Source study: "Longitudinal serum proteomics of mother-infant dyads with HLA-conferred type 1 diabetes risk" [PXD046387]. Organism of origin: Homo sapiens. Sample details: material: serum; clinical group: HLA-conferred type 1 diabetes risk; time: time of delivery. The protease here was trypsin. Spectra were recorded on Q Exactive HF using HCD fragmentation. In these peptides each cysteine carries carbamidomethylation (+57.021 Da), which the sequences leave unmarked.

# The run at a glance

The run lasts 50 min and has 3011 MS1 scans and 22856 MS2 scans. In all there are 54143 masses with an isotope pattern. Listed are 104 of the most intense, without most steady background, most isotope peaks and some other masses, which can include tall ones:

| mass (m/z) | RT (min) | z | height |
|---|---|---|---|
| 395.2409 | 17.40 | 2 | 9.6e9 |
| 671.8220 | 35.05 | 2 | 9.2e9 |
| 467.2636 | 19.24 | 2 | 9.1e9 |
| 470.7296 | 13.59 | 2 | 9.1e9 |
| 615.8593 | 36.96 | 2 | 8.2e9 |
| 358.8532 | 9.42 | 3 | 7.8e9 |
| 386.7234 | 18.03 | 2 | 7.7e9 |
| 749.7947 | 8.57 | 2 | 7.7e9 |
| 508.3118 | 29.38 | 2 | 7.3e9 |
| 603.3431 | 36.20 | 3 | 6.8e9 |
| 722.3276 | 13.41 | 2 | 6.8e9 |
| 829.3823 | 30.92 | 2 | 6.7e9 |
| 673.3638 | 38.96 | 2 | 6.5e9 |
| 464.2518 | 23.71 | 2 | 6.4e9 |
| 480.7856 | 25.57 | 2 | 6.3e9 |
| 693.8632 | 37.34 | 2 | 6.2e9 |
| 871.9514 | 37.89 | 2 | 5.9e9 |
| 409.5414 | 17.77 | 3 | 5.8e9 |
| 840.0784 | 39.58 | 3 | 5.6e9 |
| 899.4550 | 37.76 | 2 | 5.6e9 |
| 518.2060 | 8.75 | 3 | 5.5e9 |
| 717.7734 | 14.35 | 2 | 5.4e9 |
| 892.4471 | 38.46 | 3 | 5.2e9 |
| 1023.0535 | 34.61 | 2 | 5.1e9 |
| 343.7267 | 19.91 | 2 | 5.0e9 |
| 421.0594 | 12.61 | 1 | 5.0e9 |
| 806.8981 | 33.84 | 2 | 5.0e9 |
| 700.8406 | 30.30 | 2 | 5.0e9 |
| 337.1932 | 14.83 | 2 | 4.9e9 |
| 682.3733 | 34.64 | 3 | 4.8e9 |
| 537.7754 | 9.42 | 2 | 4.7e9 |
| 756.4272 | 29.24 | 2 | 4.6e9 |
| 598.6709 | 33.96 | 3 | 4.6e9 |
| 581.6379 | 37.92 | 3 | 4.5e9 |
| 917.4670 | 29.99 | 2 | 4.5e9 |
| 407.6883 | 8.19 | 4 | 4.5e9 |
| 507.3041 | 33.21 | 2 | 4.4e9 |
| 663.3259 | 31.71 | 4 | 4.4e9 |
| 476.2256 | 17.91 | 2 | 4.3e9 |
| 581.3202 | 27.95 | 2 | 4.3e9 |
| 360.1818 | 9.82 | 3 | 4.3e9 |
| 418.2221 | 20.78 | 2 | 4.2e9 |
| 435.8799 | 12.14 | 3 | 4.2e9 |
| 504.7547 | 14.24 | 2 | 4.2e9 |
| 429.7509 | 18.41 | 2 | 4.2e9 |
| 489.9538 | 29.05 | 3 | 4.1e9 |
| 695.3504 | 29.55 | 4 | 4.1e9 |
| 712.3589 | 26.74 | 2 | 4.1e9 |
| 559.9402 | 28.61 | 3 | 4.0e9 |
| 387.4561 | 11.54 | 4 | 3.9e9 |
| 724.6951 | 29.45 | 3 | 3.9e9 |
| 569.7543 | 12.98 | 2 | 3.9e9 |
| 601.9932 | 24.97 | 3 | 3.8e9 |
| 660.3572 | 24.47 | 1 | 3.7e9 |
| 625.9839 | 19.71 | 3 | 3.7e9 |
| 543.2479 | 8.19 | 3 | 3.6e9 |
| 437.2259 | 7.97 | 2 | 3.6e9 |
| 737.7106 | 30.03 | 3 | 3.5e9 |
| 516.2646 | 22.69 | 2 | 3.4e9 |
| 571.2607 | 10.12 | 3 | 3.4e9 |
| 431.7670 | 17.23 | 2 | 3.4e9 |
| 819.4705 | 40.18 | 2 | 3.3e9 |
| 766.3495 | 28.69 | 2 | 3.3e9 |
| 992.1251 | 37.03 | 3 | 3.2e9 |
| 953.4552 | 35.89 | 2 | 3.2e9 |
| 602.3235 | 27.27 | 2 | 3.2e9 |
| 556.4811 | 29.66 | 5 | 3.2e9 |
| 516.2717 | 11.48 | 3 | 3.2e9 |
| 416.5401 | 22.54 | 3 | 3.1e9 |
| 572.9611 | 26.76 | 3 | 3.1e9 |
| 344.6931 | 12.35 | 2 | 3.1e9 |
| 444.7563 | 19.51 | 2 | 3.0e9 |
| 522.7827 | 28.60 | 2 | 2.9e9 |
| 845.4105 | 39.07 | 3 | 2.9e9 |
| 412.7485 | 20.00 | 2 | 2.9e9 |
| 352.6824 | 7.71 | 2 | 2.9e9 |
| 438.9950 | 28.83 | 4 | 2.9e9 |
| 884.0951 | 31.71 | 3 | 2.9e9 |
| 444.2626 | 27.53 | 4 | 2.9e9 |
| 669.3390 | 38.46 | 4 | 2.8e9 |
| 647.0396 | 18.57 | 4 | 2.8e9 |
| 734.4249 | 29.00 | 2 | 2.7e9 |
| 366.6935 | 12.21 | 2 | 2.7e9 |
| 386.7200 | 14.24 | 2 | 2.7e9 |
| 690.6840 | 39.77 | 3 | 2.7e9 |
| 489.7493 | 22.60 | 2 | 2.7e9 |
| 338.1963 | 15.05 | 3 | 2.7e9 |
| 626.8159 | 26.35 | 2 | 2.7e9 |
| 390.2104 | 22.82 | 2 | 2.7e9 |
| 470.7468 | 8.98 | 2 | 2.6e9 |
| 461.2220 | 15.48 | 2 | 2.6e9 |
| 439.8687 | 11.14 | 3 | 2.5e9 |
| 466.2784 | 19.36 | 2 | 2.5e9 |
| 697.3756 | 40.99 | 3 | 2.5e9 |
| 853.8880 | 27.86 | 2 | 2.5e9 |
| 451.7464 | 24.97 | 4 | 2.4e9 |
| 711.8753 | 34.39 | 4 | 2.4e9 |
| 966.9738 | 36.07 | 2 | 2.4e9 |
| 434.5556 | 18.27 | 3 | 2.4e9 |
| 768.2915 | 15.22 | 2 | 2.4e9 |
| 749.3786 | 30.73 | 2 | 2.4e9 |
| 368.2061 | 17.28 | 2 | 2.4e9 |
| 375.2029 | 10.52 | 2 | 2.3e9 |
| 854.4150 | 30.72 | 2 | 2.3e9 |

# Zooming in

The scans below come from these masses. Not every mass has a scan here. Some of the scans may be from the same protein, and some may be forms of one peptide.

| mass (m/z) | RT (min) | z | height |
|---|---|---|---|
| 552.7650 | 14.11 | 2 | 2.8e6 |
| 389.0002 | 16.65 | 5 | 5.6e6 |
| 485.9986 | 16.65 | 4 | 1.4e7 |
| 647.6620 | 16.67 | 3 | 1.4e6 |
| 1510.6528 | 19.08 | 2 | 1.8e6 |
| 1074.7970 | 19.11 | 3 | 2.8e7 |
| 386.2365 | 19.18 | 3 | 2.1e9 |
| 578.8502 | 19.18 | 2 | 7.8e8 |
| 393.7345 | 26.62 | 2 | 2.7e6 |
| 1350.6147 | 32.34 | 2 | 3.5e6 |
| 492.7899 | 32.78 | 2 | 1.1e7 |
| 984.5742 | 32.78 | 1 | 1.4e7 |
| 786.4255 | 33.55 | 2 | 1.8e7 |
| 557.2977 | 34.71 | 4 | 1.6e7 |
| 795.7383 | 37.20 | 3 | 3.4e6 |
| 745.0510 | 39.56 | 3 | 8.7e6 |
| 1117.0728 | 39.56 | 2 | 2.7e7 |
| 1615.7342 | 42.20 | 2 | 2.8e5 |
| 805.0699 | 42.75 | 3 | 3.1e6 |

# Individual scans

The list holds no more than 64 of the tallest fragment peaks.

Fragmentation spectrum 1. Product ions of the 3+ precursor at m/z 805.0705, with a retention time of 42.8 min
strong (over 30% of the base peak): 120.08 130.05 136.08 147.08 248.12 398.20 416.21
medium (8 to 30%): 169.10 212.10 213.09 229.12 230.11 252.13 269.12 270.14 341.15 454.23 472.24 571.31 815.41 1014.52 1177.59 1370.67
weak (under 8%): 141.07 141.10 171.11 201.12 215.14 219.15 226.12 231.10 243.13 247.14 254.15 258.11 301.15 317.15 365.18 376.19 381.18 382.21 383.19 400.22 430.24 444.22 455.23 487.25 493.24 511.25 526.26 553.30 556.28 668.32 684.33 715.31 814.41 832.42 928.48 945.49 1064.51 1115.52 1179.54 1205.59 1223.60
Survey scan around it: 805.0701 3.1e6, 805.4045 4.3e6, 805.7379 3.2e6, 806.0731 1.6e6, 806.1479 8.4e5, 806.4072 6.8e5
Peptide: AGTELVNFLS(+27.99)YFVELGTQPATQ
Posterior probability: 75%
Annotation: {"416.21": "y4", "120.08": "immonium F", "248.12": "y2", "147.08": "y1", "398.20": "y4-H2O", "136.08": "immonium Y", "130.05": "y1-NH3", "270.14": "internal-PAT", "230.11": "b3", "169.10": "internal-PA", "229.12": "internal-LS(+27.99)", "454.23": "b5-H2O", "472.24": "b5", "571.31": "b6", "341.15": "b4-H2O", "1370.67": "b12", "252.13": "internal-PAT-H2O", "212.10": "b3-H2O", "231.10": "y2-NH3", "141.10": "internal-PA-CO", "553.30": "b6-H2O", "526.26": "y5-H2O", "219.15": "internal-FV-CO", "832.42": "b8", "668.32": "b7-NH3", "301.15": "y3-H2O", "684.33": "y7-H2O", "201.12": "internal-LS(+27.99)-CO", "400.22": "internal-LGTQ", "1205.59": "b11-H2O", "814.41": "b8-H2O", "226.12": "internal-QP", "1223.60": "b11", "243.13": "internal-EL", "928.48": "b9-NH3", "376.19": "internal-FLS(+27.99)", "247.14": "internal-FV", "171.11": "internal-LG", "215.14": "internal-EL-CO"}

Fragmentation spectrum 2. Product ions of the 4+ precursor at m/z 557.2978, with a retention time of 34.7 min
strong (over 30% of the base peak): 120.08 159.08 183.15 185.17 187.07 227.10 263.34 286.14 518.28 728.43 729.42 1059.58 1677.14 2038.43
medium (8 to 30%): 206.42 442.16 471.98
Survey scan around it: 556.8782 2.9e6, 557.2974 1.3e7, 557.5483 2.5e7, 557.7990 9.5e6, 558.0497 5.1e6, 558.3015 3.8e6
Peptide: GEVLPLPEANFPSFPLPHHK
Posterior probability: 90%
Annotation: {"120.08": "immonium F", "728.43": "y6", "187.07": "b2", "518.28": "y4", "286.14": "b3", "159.08": "a2", "1059.58": "y9", "227.10": "internal-PE"}

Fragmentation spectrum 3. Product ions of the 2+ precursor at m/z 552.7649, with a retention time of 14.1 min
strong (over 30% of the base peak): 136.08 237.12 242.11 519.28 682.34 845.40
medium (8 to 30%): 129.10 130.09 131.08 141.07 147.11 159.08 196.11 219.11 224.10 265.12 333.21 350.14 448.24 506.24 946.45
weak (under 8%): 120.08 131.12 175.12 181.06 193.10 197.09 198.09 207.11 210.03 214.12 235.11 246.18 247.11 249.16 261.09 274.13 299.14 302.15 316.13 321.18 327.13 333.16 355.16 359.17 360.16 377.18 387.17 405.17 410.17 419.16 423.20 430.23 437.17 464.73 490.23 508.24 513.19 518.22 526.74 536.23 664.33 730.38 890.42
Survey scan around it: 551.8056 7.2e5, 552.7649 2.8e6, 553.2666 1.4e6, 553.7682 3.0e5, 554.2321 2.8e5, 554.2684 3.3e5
Peptide: GTTYYADSVK
Posterior probability: 99%
Annotation: {"682.34": "y6", "237.12": "internal-TY-CO", "136.08": "immonium Y", "845.40": "y7", "519.28": "y5", "242.11": "b3-H2O", "333.21": "y3", "147.11": "y1", "946.45": "y8", "448.24": "y4", "130.09": "y1-NH3", "129.10": "y1-H2O", "159.08": "b2", "131.08": "a2", "265.12": "internal-TY", "350.14": "internal-YAD", "141.07": "b2-H2O", "247.11": "internal-TY-H2O", "299.14": "internal-YY-CO", "246.18": "y2", "437.17": "internal-YADS", "327.13": "internal-YY", "464.73": "y8-H2O++", "423.20": "y7++", "405.17": "b4-H2O", "235.11": "internal-YA", "333.16": "y6-NH3++", "513.19": "internal-YYAD", "664.33": "y6-H2O", "430.23": "y4-H2O", "207.11": "internal-YA-CO"}

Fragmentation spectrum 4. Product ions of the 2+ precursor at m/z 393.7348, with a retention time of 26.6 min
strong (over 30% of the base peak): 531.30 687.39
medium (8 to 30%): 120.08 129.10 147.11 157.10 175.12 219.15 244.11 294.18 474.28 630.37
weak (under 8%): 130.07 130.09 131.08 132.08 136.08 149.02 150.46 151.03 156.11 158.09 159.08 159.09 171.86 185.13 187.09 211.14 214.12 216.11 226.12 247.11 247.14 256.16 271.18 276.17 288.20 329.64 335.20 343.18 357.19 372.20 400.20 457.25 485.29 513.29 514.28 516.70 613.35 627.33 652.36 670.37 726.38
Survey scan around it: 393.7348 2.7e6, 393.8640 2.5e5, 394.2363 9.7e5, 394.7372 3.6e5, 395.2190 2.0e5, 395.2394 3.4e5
Peptide: VGVGWIR
Posterior probability: 99%
Annotation: {"687.39": "y6", "531.30": "y4", "630.37": "y5", "175.12": "y1", "157.10": "b2", "129.10": "a2", "474.28": "y3", "244.11": "internal-GW", "271.18": "y2-NH3", "159.09": "immonium W", "288.20": "y2", "514.28": "y4-NH3", "670.37": "y6-NH3", "400.20": "internal-GVGW", "256.16": "b3", "158.09": "y1-NH3", "216.11": "internal-GW-CO", "343.18": "internal-VGW", "457.25": "y3-NH3", "513.29": "y4-H2O", "214.12": "internal-GVG", "613.35": "y5-NH3", "357.19": "internal-GWI"}

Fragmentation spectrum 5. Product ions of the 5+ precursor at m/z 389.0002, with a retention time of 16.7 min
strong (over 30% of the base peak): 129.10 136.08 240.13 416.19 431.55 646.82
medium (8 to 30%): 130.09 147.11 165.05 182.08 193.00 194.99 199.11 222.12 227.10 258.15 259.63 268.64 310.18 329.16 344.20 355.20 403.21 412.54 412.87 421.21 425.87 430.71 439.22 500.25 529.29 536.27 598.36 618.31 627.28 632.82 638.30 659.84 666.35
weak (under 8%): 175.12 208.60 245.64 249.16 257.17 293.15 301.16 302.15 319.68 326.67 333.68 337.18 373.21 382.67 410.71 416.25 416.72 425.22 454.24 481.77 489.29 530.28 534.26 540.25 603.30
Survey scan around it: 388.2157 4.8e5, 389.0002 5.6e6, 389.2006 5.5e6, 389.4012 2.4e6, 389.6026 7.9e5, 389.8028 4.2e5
Peptide: SGRDPNHFRPAGLPEKY
Posterior probability: 99%
Annotation: {"646.82": "b12++", "416.19": "b4", "240.13": "internal-EK-H2O", "136.08": "immonium Y", "431.55": "b12+++", "421.21": "y3-H2O", "268.64": "y4++", "439.22": "y3", "310.18": "y2", "536.27": "y4", "227.10": "internal-PE", "627.28": "b6", "638.30": "b12-NH3++", "412.87": "b11+++ isotope", "412.54": "b11+++", "182.08": "y1", "329.16": "internal-GRD", "199.11": "internal-PE-CO", "258.15": "internal-EK", "259.63": "y4-H2O++", "355.20": "internal-PEK", "618.31": "b11++", "301.16": "b3", "337.18": "internal-PEK-H2O", "534.26": "b9++", "208.60": "b4++", "293.15": "y2-NH3", "382.67": "b7++"}

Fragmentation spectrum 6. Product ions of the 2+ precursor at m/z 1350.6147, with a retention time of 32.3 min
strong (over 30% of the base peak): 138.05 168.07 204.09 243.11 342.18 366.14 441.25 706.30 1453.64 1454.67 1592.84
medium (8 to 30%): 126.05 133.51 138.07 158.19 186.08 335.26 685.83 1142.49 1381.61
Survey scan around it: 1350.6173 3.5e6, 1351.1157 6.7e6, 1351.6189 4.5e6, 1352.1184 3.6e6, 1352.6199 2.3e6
Peptide: NQVVLTMTNMDPVDTATYYCAHR
Posterior probability: 90%
Annotation: {"1453.64": "y12", "342.18": "b3", "243.11": "b2", "441.25": "b4", "706.30": "y5", "1142.49": "y9"}

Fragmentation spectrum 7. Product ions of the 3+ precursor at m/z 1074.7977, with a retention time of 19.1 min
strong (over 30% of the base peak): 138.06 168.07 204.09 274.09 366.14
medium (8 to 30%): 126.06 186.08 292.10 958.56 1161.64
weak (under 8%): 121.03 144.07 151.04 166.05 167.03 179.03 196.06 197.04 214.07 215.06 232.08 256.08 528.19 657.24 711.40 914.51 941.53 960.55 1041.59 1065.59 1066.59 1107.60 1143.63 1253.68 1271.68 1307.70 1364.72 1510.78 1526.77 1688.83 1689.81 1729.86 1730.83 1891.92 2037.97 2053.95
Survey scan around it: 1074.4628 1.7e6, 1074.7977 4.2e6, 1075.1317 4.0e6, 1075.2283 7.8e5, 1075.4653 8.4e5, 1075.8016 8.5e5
Peptide: none found

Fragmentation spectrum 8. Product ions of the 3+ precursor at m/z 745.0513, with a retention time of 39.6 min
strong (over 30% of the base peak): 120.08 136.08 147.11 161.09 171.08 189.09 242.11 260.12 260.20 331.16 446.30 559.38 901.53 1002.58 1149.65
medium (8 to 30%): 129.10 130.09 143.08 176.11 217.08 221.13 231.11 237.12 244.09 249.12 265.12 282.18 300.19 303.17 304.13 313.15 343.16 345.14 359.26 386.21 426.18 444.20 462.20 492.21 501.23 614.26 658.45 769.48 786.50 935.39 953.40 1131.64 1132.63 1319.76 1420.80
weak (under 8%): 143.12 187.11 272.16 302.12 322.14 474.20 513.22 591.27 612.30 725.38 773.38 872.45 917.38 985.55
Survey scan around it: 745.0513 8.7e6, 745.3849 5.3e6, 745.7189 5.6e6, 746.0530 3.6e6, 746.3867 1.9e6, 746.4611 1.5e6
Peptide: STAAMSTYTGIFTDQVLSVLK
Posterior probability: 99%
Annotation: {"120.08": "immonium F", "1002.58": "y9", "242.11": "b3-H2O", "171.08": "b2-H2O", "1149.65": "y10", "446.30": "y4", "901.53": "y8", "136.08": "immonium Y", "559.38": "y5", "260.20": "y2", "260.12": "b3", "189.09": "b2", "331.16": "b4", "161.09": "a2", "147.11": "y1", "658.45": "y6", "786.50": "y7", "143.08": "internal-AA", "492.21": "internal-FTDQ", "345.14": "internal-TDQ", "221.13": "internal-FT-CO", "244.09": "internal-DQ", "249.12": "internal-FT", "359.26": "y3", "313.15": "b4-H2O", "130.09": "y1-NH3", "129.10": "y1-H2O", "282.18": "internal-VLS-H2O", "1319.76": "y12", "1131.64": "y10-H2O", "953.40": "b10-H2O", "237.12": "internal-TY-CO", "769.48": "y7-NH3", "343.16": "internal-DQV", "300.19": "internal-VLS", "265.12": "internal-TY", "1420.80": "y13", "217.08": "internal-TD", "303.17": "a4", "1132.63": "y10-NH3", "231.11": "internal-FT-H2O", "304.13": "internal-YTG-H2O", "985.55": "y9-NH3", "187.11": "internal-SV", "272.16": "internal-TGI", "322.14": "internal-YTG"}

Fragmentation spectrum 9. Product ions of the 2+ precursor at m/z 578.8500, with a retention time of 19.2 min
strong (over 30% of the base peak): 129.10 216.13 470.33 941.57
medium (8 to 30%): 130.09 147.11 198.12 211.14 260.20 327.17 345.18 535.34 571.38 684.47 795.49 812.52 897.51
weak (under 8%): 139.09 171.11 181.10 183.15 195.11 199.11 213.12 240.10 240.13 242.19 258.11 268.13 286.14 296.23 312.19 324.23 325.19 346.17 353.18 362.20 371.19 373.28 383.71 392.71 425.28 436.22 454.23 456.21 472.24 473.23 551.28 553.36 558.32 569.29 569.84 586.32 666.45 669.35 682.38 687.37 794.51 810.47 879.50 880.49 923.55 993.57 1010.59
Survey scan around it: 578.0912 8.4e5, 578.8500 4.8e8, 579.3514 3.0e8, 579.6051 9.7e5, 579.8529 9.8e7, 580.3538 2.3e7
Peptide: SKEQLTPLIK
Posterior probability: 99%
Annotation: {"129.10": "y1-H2O", "470.33": "y4", "941.57": "y8", "216.13": "b2", "147.11": "y1", "260.20": "y2", "571.38": "y5", "812.52": "y7", "130.09": "y1-NH3", "345.18": "b3", "897.51": "b8", "684.47": "y6", "795.49": "y7-NH3", "327.17": "b3-H2O", "198.12": "b2-H2O", "211.14": "internal-PL", "535.34": "y9++", "923.55": "y8-H2O", "687.37": "b6", "324.23": "internal-PLI", "199.11": "b2-NH3", "183.15": "internal-PL-CO", "879.50": "b8-H2O", "425.28": "internal-LTPL", "586.32": "b5", "312.19": "internal-LTP", "1010.59": "b9", "353.18": "internal-EQL-H2O", "472.24": "internal-EQLT", "392.71": "b7++", "258.11": "internal-EQ", "371.19": "internal-EQL", "456.21": "b4-NH3", "240.10": "internal-EQ-H2O", "242.19": "y2-H2O", "473.23": "b4", "794.51": "y7-H2O", "373.28": "y3", "569.29": "b5-NH3", "383.71": "b7-H2O++", "558.32": "a5", "569.84": "prec-H2O++", "993.57": "b9-NH3"}

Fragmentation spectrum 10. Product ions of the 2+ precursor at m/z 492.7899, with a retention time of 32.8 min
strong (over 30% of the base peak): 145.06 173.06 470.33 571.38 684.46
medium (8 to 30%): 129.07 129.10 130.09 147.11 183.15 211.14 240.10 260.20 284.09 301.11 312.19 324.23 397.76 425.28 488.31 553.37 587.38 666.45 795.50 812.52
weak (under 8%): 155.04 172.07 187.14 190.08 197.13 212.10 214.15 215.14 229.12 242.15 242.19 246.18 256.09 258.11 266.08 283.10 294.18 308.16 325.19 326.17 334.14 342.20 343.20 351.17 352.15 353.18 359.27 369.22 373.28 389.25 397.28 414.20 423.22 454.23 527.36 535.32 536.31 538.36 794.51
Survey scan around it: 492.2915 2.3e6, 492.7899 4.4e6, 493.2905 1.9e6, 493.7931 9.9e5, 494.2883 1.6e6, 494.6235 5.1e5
Against scan 9, the neutral mass is about 172.12 Da lighter. Recurring here: that scan's y1, y2, y3, y4, y5, y6 and y7. Shifted by that mass: scan 9's b3 to 173.06 (b1 here), b4 to 301.11 (b2 here), b5 to 414.20 (b3 here).
Peptide: (+43.01)-EQLTPLIK
Posterior probability: 90%
Annotation: {"470.33": "y4", "571.38": "y5", "173.06": "b1", "684.46": "y6", "145.06": "a1", "260.20": "y2", "147.11": "y1", "211.14": "internal-PL", "301.11": "b2", "130.09": "y1-NH3", "397.76": "y7-H2O++", "312.19": "internal-LTP", "324.23": "internal-PLI", "795.50": "y7-NH3", "425.28": "internal-LTPL", "129.10": "y1-H2O", "812.52": "y7", "183.15": "internal-PL-CO", "553.37": "y5-H2O", "666.45": "y6-H2O", "284.09": "b2-NH3", "373.28": "y3", "215.14": "internal-LT", "294.18": "internal-LTP-H2O", "197.13": "internal-LT-H2O", "325.19": "internal-QLT-H2O", "283.10": "b2-H2O", "242.19": "y2-H2O", "343.20": "internal-QLT", "414.20": "b3", "794.51": "y7-H2O", "242.15": "internal-QL", "214.15": "internal-QL-CO", "187.14": "internal-LT-CO"}

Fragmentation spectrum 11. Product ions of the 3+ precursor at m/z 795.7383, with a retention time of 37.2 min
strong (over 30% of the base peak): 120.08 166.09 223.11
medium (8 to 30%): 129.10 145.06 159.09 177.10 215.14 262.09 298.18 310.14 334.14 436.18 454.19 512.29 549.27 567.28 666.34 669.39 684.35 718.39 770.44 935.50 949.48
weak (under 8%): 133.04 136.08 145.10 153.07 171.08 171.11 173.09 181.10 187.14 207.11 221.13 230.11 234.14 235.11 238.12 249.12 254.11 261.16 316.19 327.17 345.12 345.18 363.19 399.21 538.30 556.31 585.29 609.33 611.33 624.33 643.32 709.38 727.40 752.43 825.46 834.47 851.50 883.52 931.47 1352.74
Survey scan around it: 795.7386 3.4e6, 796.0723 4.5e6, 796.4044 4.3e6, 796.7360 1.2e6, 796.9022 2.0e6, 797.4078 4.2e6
Peptide: ESGPTLVKPTQTLTLTCTFSGF
Posterior probability: 90%
Annotation: {"120.08": "immonium F", "166.09": "y1", "223.11": "y2", "310.14": "y3", "666.34": "b7-H2O", "718.39": "b14-H2O++", "567.28": "b6-H2O", "684.35": "b7", "215.14": "internal-TL", "454.19": "b5-H2O", "298.18": "internal-TLT-H2O", "262.09": "internal-TC", "145.06": "internal-SG", "187.14": "internal-TL-CO", "235.11": "internal-FS", "585.29": "b6", "727.40": "b14++", "825.46": "b16-H2O++", "221.13": "internal-TF-CO", "316.19": "internal-TLT", "230.11": "internal-TQ", "133.04": "immonium C(cam)", "249.12": "internal-TF", "327.17": "internal-PTQ", "1352.74": "b13", "611.33": "b12-H2O++", "834.47": "b16++", "207.11": "internal-FS-CO"}

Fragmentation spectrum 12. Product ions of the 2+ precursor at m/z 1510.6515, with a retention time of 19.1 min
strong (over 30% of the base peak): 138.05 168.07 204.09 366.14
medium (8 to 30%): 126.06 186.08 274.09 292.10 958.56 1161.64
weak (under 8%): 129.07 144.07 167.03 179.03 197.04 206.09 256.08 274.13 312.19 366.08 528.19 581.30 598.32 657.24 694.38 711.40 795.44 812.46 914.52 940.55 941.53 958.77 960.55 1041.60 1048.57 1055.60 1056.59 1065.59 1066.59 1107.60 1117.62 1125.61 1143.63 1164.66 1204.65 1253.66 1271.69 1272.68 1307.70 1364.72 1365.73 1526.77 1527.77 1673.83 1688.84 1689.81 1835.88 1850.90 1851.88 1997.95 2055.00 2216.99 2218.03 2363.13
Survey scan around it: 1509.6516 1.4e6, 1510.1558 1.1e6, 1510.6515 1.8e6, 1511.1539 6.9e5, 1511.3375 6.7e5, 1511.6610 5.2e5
Peptide: TPLTAN(+2059.73)ITK with an M+2 precursor
Posterior probability: 90%
Annotation: {"204.09": "oxonium HexNAc", "138.05": "oxonium HexNAc fragment", "168.07": "oxonium HexNAc-2H2O", "366.14": "oxonium HexHexNAc", "1161.64": "Y1", "186.08": "oxonium HexNAc-H2O", "274.09": "oxonium NeuAc-H2O", "958.56": "Y0", "292.10": "oxonium NeuAc", "1307.70": "Y1+Fuc", "711.40": "b7", "1688.84": "Y4", "1365.73": "Y2 isotope", "144.07": "oxonium HexNAc fragment", "1364.72": "Y2", "1527.77": "Y3 isotope", "1526.77": "Y3", "1851.88": "Y5 isotope", "657.24": "oxonium HexHexNAcNeuAc", "812.46": "b8", "598.32": "b6", "694.38": "b7-NH3", "1850.90": "Y5", "528.19": "oxonium Hex2HexNAc", "581.30": "b6-NH3", "795.44": "b8-NH3", "312.19": "b3"}

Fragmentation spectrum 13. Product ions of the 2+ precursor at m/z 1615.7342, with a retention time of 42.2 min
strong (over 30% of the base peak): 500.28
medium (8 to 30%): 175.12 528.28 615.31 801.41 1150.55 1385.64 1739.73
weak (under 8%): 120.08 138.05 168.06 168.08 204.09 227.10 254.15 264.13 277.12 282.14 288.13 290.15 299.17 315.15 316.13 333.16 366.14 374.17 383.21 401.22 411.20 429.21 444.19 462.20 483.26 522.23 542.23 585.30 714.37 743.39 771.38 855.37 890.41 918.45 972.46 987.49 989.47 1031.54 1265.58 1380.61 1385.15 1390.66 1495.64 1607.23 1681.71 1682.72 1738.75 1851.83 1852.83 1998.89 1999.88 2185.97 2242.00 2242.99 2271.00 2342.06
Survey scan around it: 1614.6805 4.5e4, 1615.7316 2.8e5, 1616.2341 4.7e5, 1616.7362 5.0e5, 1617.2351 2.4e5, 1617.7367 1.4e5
Peptide: QGFEPPSFVGWFLGWDDDYWSVDPLDR
Posterior probability: 99%
Annotation: {"500.28": "y4", "175.12": "y1", "528.28": "internal-PPSFV", "615.31": "y5", "801.41": "y7", "1150.55": "y9", "120.08": "immonium F", "1738.75": "y14", "429.21": "internal-PPSF", "282.14": "internal-PPS", "1380.61": "y11", "1999.88": "y16 isotope", "333.16": "b3", "1265.58": "y10", "1852.83": "y15 isotope", "890.41": "b8", "989.47": "b9", "264.13": "internal-PPS-H2O", "585.30": "internal-PPSFVG", "444.19": "b4-H2O", "227.10": "internal-EP", "987.49": "y8", "1495.64": "y12", "483.26": "y4-NH3", "1851.83": "y15", "1998.89": "y16", "1385.15": "y23++", "1682.72": "y13 isotope", "277.12": "internal-FE", "316.13": "b3-NH3", "374.17": "internal-FEP", "2242.00": "y18", "1607.23": "prec-NH3++", "542.23": "b5-NH3", "168.08": "b2-H2O", "714.37": "y6", "290.15": "y2", "1681.71": "y13", "462.20": "b4", "315.15": "b3-H2O"}

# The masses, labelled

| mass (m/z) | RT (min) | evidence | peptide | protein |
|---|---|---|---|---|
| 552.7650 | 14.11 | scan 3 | GTTYYADSVK | Immunoglobulin alpha-2 heavy chain (P0DOX2) |
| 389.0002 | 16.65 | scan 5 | SGRDPNHFRPAGLPEKY | SAA2 |
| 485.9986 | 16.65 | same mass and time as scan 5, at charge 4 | SGRDPNHFRPAGLPEKY | SAA2 |
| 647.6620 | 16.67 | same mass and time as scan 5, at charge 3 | SGRDPNHFRPAGLPEKY | SAA2 |
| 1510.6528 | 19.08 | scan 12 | TPLTAN(+2059.73)ITK with an M+2 precursor | Immunoglobulin alpha-2 heavy chain (P0DOX2) (or a close relative) |
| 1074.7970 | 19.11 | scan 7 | not assigned | - |
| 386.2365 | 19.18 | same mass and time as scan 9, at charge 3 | SKEQLTPLIK | APOA2 |
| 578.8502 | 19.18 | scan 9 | SKEQLTPLIK | APOA2 |
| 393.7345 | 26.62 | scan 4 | VGVGWIR | IGHV2-5 |
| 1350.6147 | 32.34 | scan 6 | NQVVLTMTNMDPVDTATYYCAHR | IGHV2-5 |
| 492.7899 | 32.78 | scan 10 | (+43.01)-EQLTPLIK | APOA2 |
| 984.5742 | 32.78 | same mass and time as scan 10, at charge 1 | (+43.01)-EQLTPLIK | APOA2 |
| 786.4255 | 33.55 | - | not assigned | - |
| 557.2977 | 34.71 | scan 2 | GEVLPLPEANFPSFPLPHHK | HRG |
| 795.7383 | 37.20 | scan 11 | ESGPTLVKPTQTLTLTCTFSGF | IGHV2-5 |
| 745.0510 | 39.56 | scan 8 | STAAMSTYTGIFTDQVLSVLK | APOC2 |
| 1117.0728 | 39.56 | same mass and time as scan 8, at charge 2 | STAAMSTYTGIFTDQVLSVLK | APOC2 |
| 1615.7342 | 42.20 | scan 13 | QGFEPPSFVGWFLGWDDDYWSVDPLDR | GSN |
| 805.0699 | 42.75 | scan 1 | AGTELVNFLS(+27.99)YFVELGTQPATQ (uncertain) | APOA2, if the peptide is right |

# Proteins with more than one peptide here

- Scans 3 and 12: 2 peptides of Immunoglobulin alpha-2 heavy chain (P0DOX2). These scans cover residues 55-64 and 315-323 of its 455 residues. 1 of the peptides could also come from a close relative.
- Scans 4, 6 and 11: 3 peptides of Immunoglobulin heavy variable 2-5 (IGHV2-5, P01817). These scans cover residues 25-46, 53-59 and 97-119 of its 119 residues.
- Scans 9 and 10: 2 peptides of Apolipoprotein A-II (APOA2, P02652). These scans cover residues 68-77 of its 100 residues. Scan 1 may belong here too.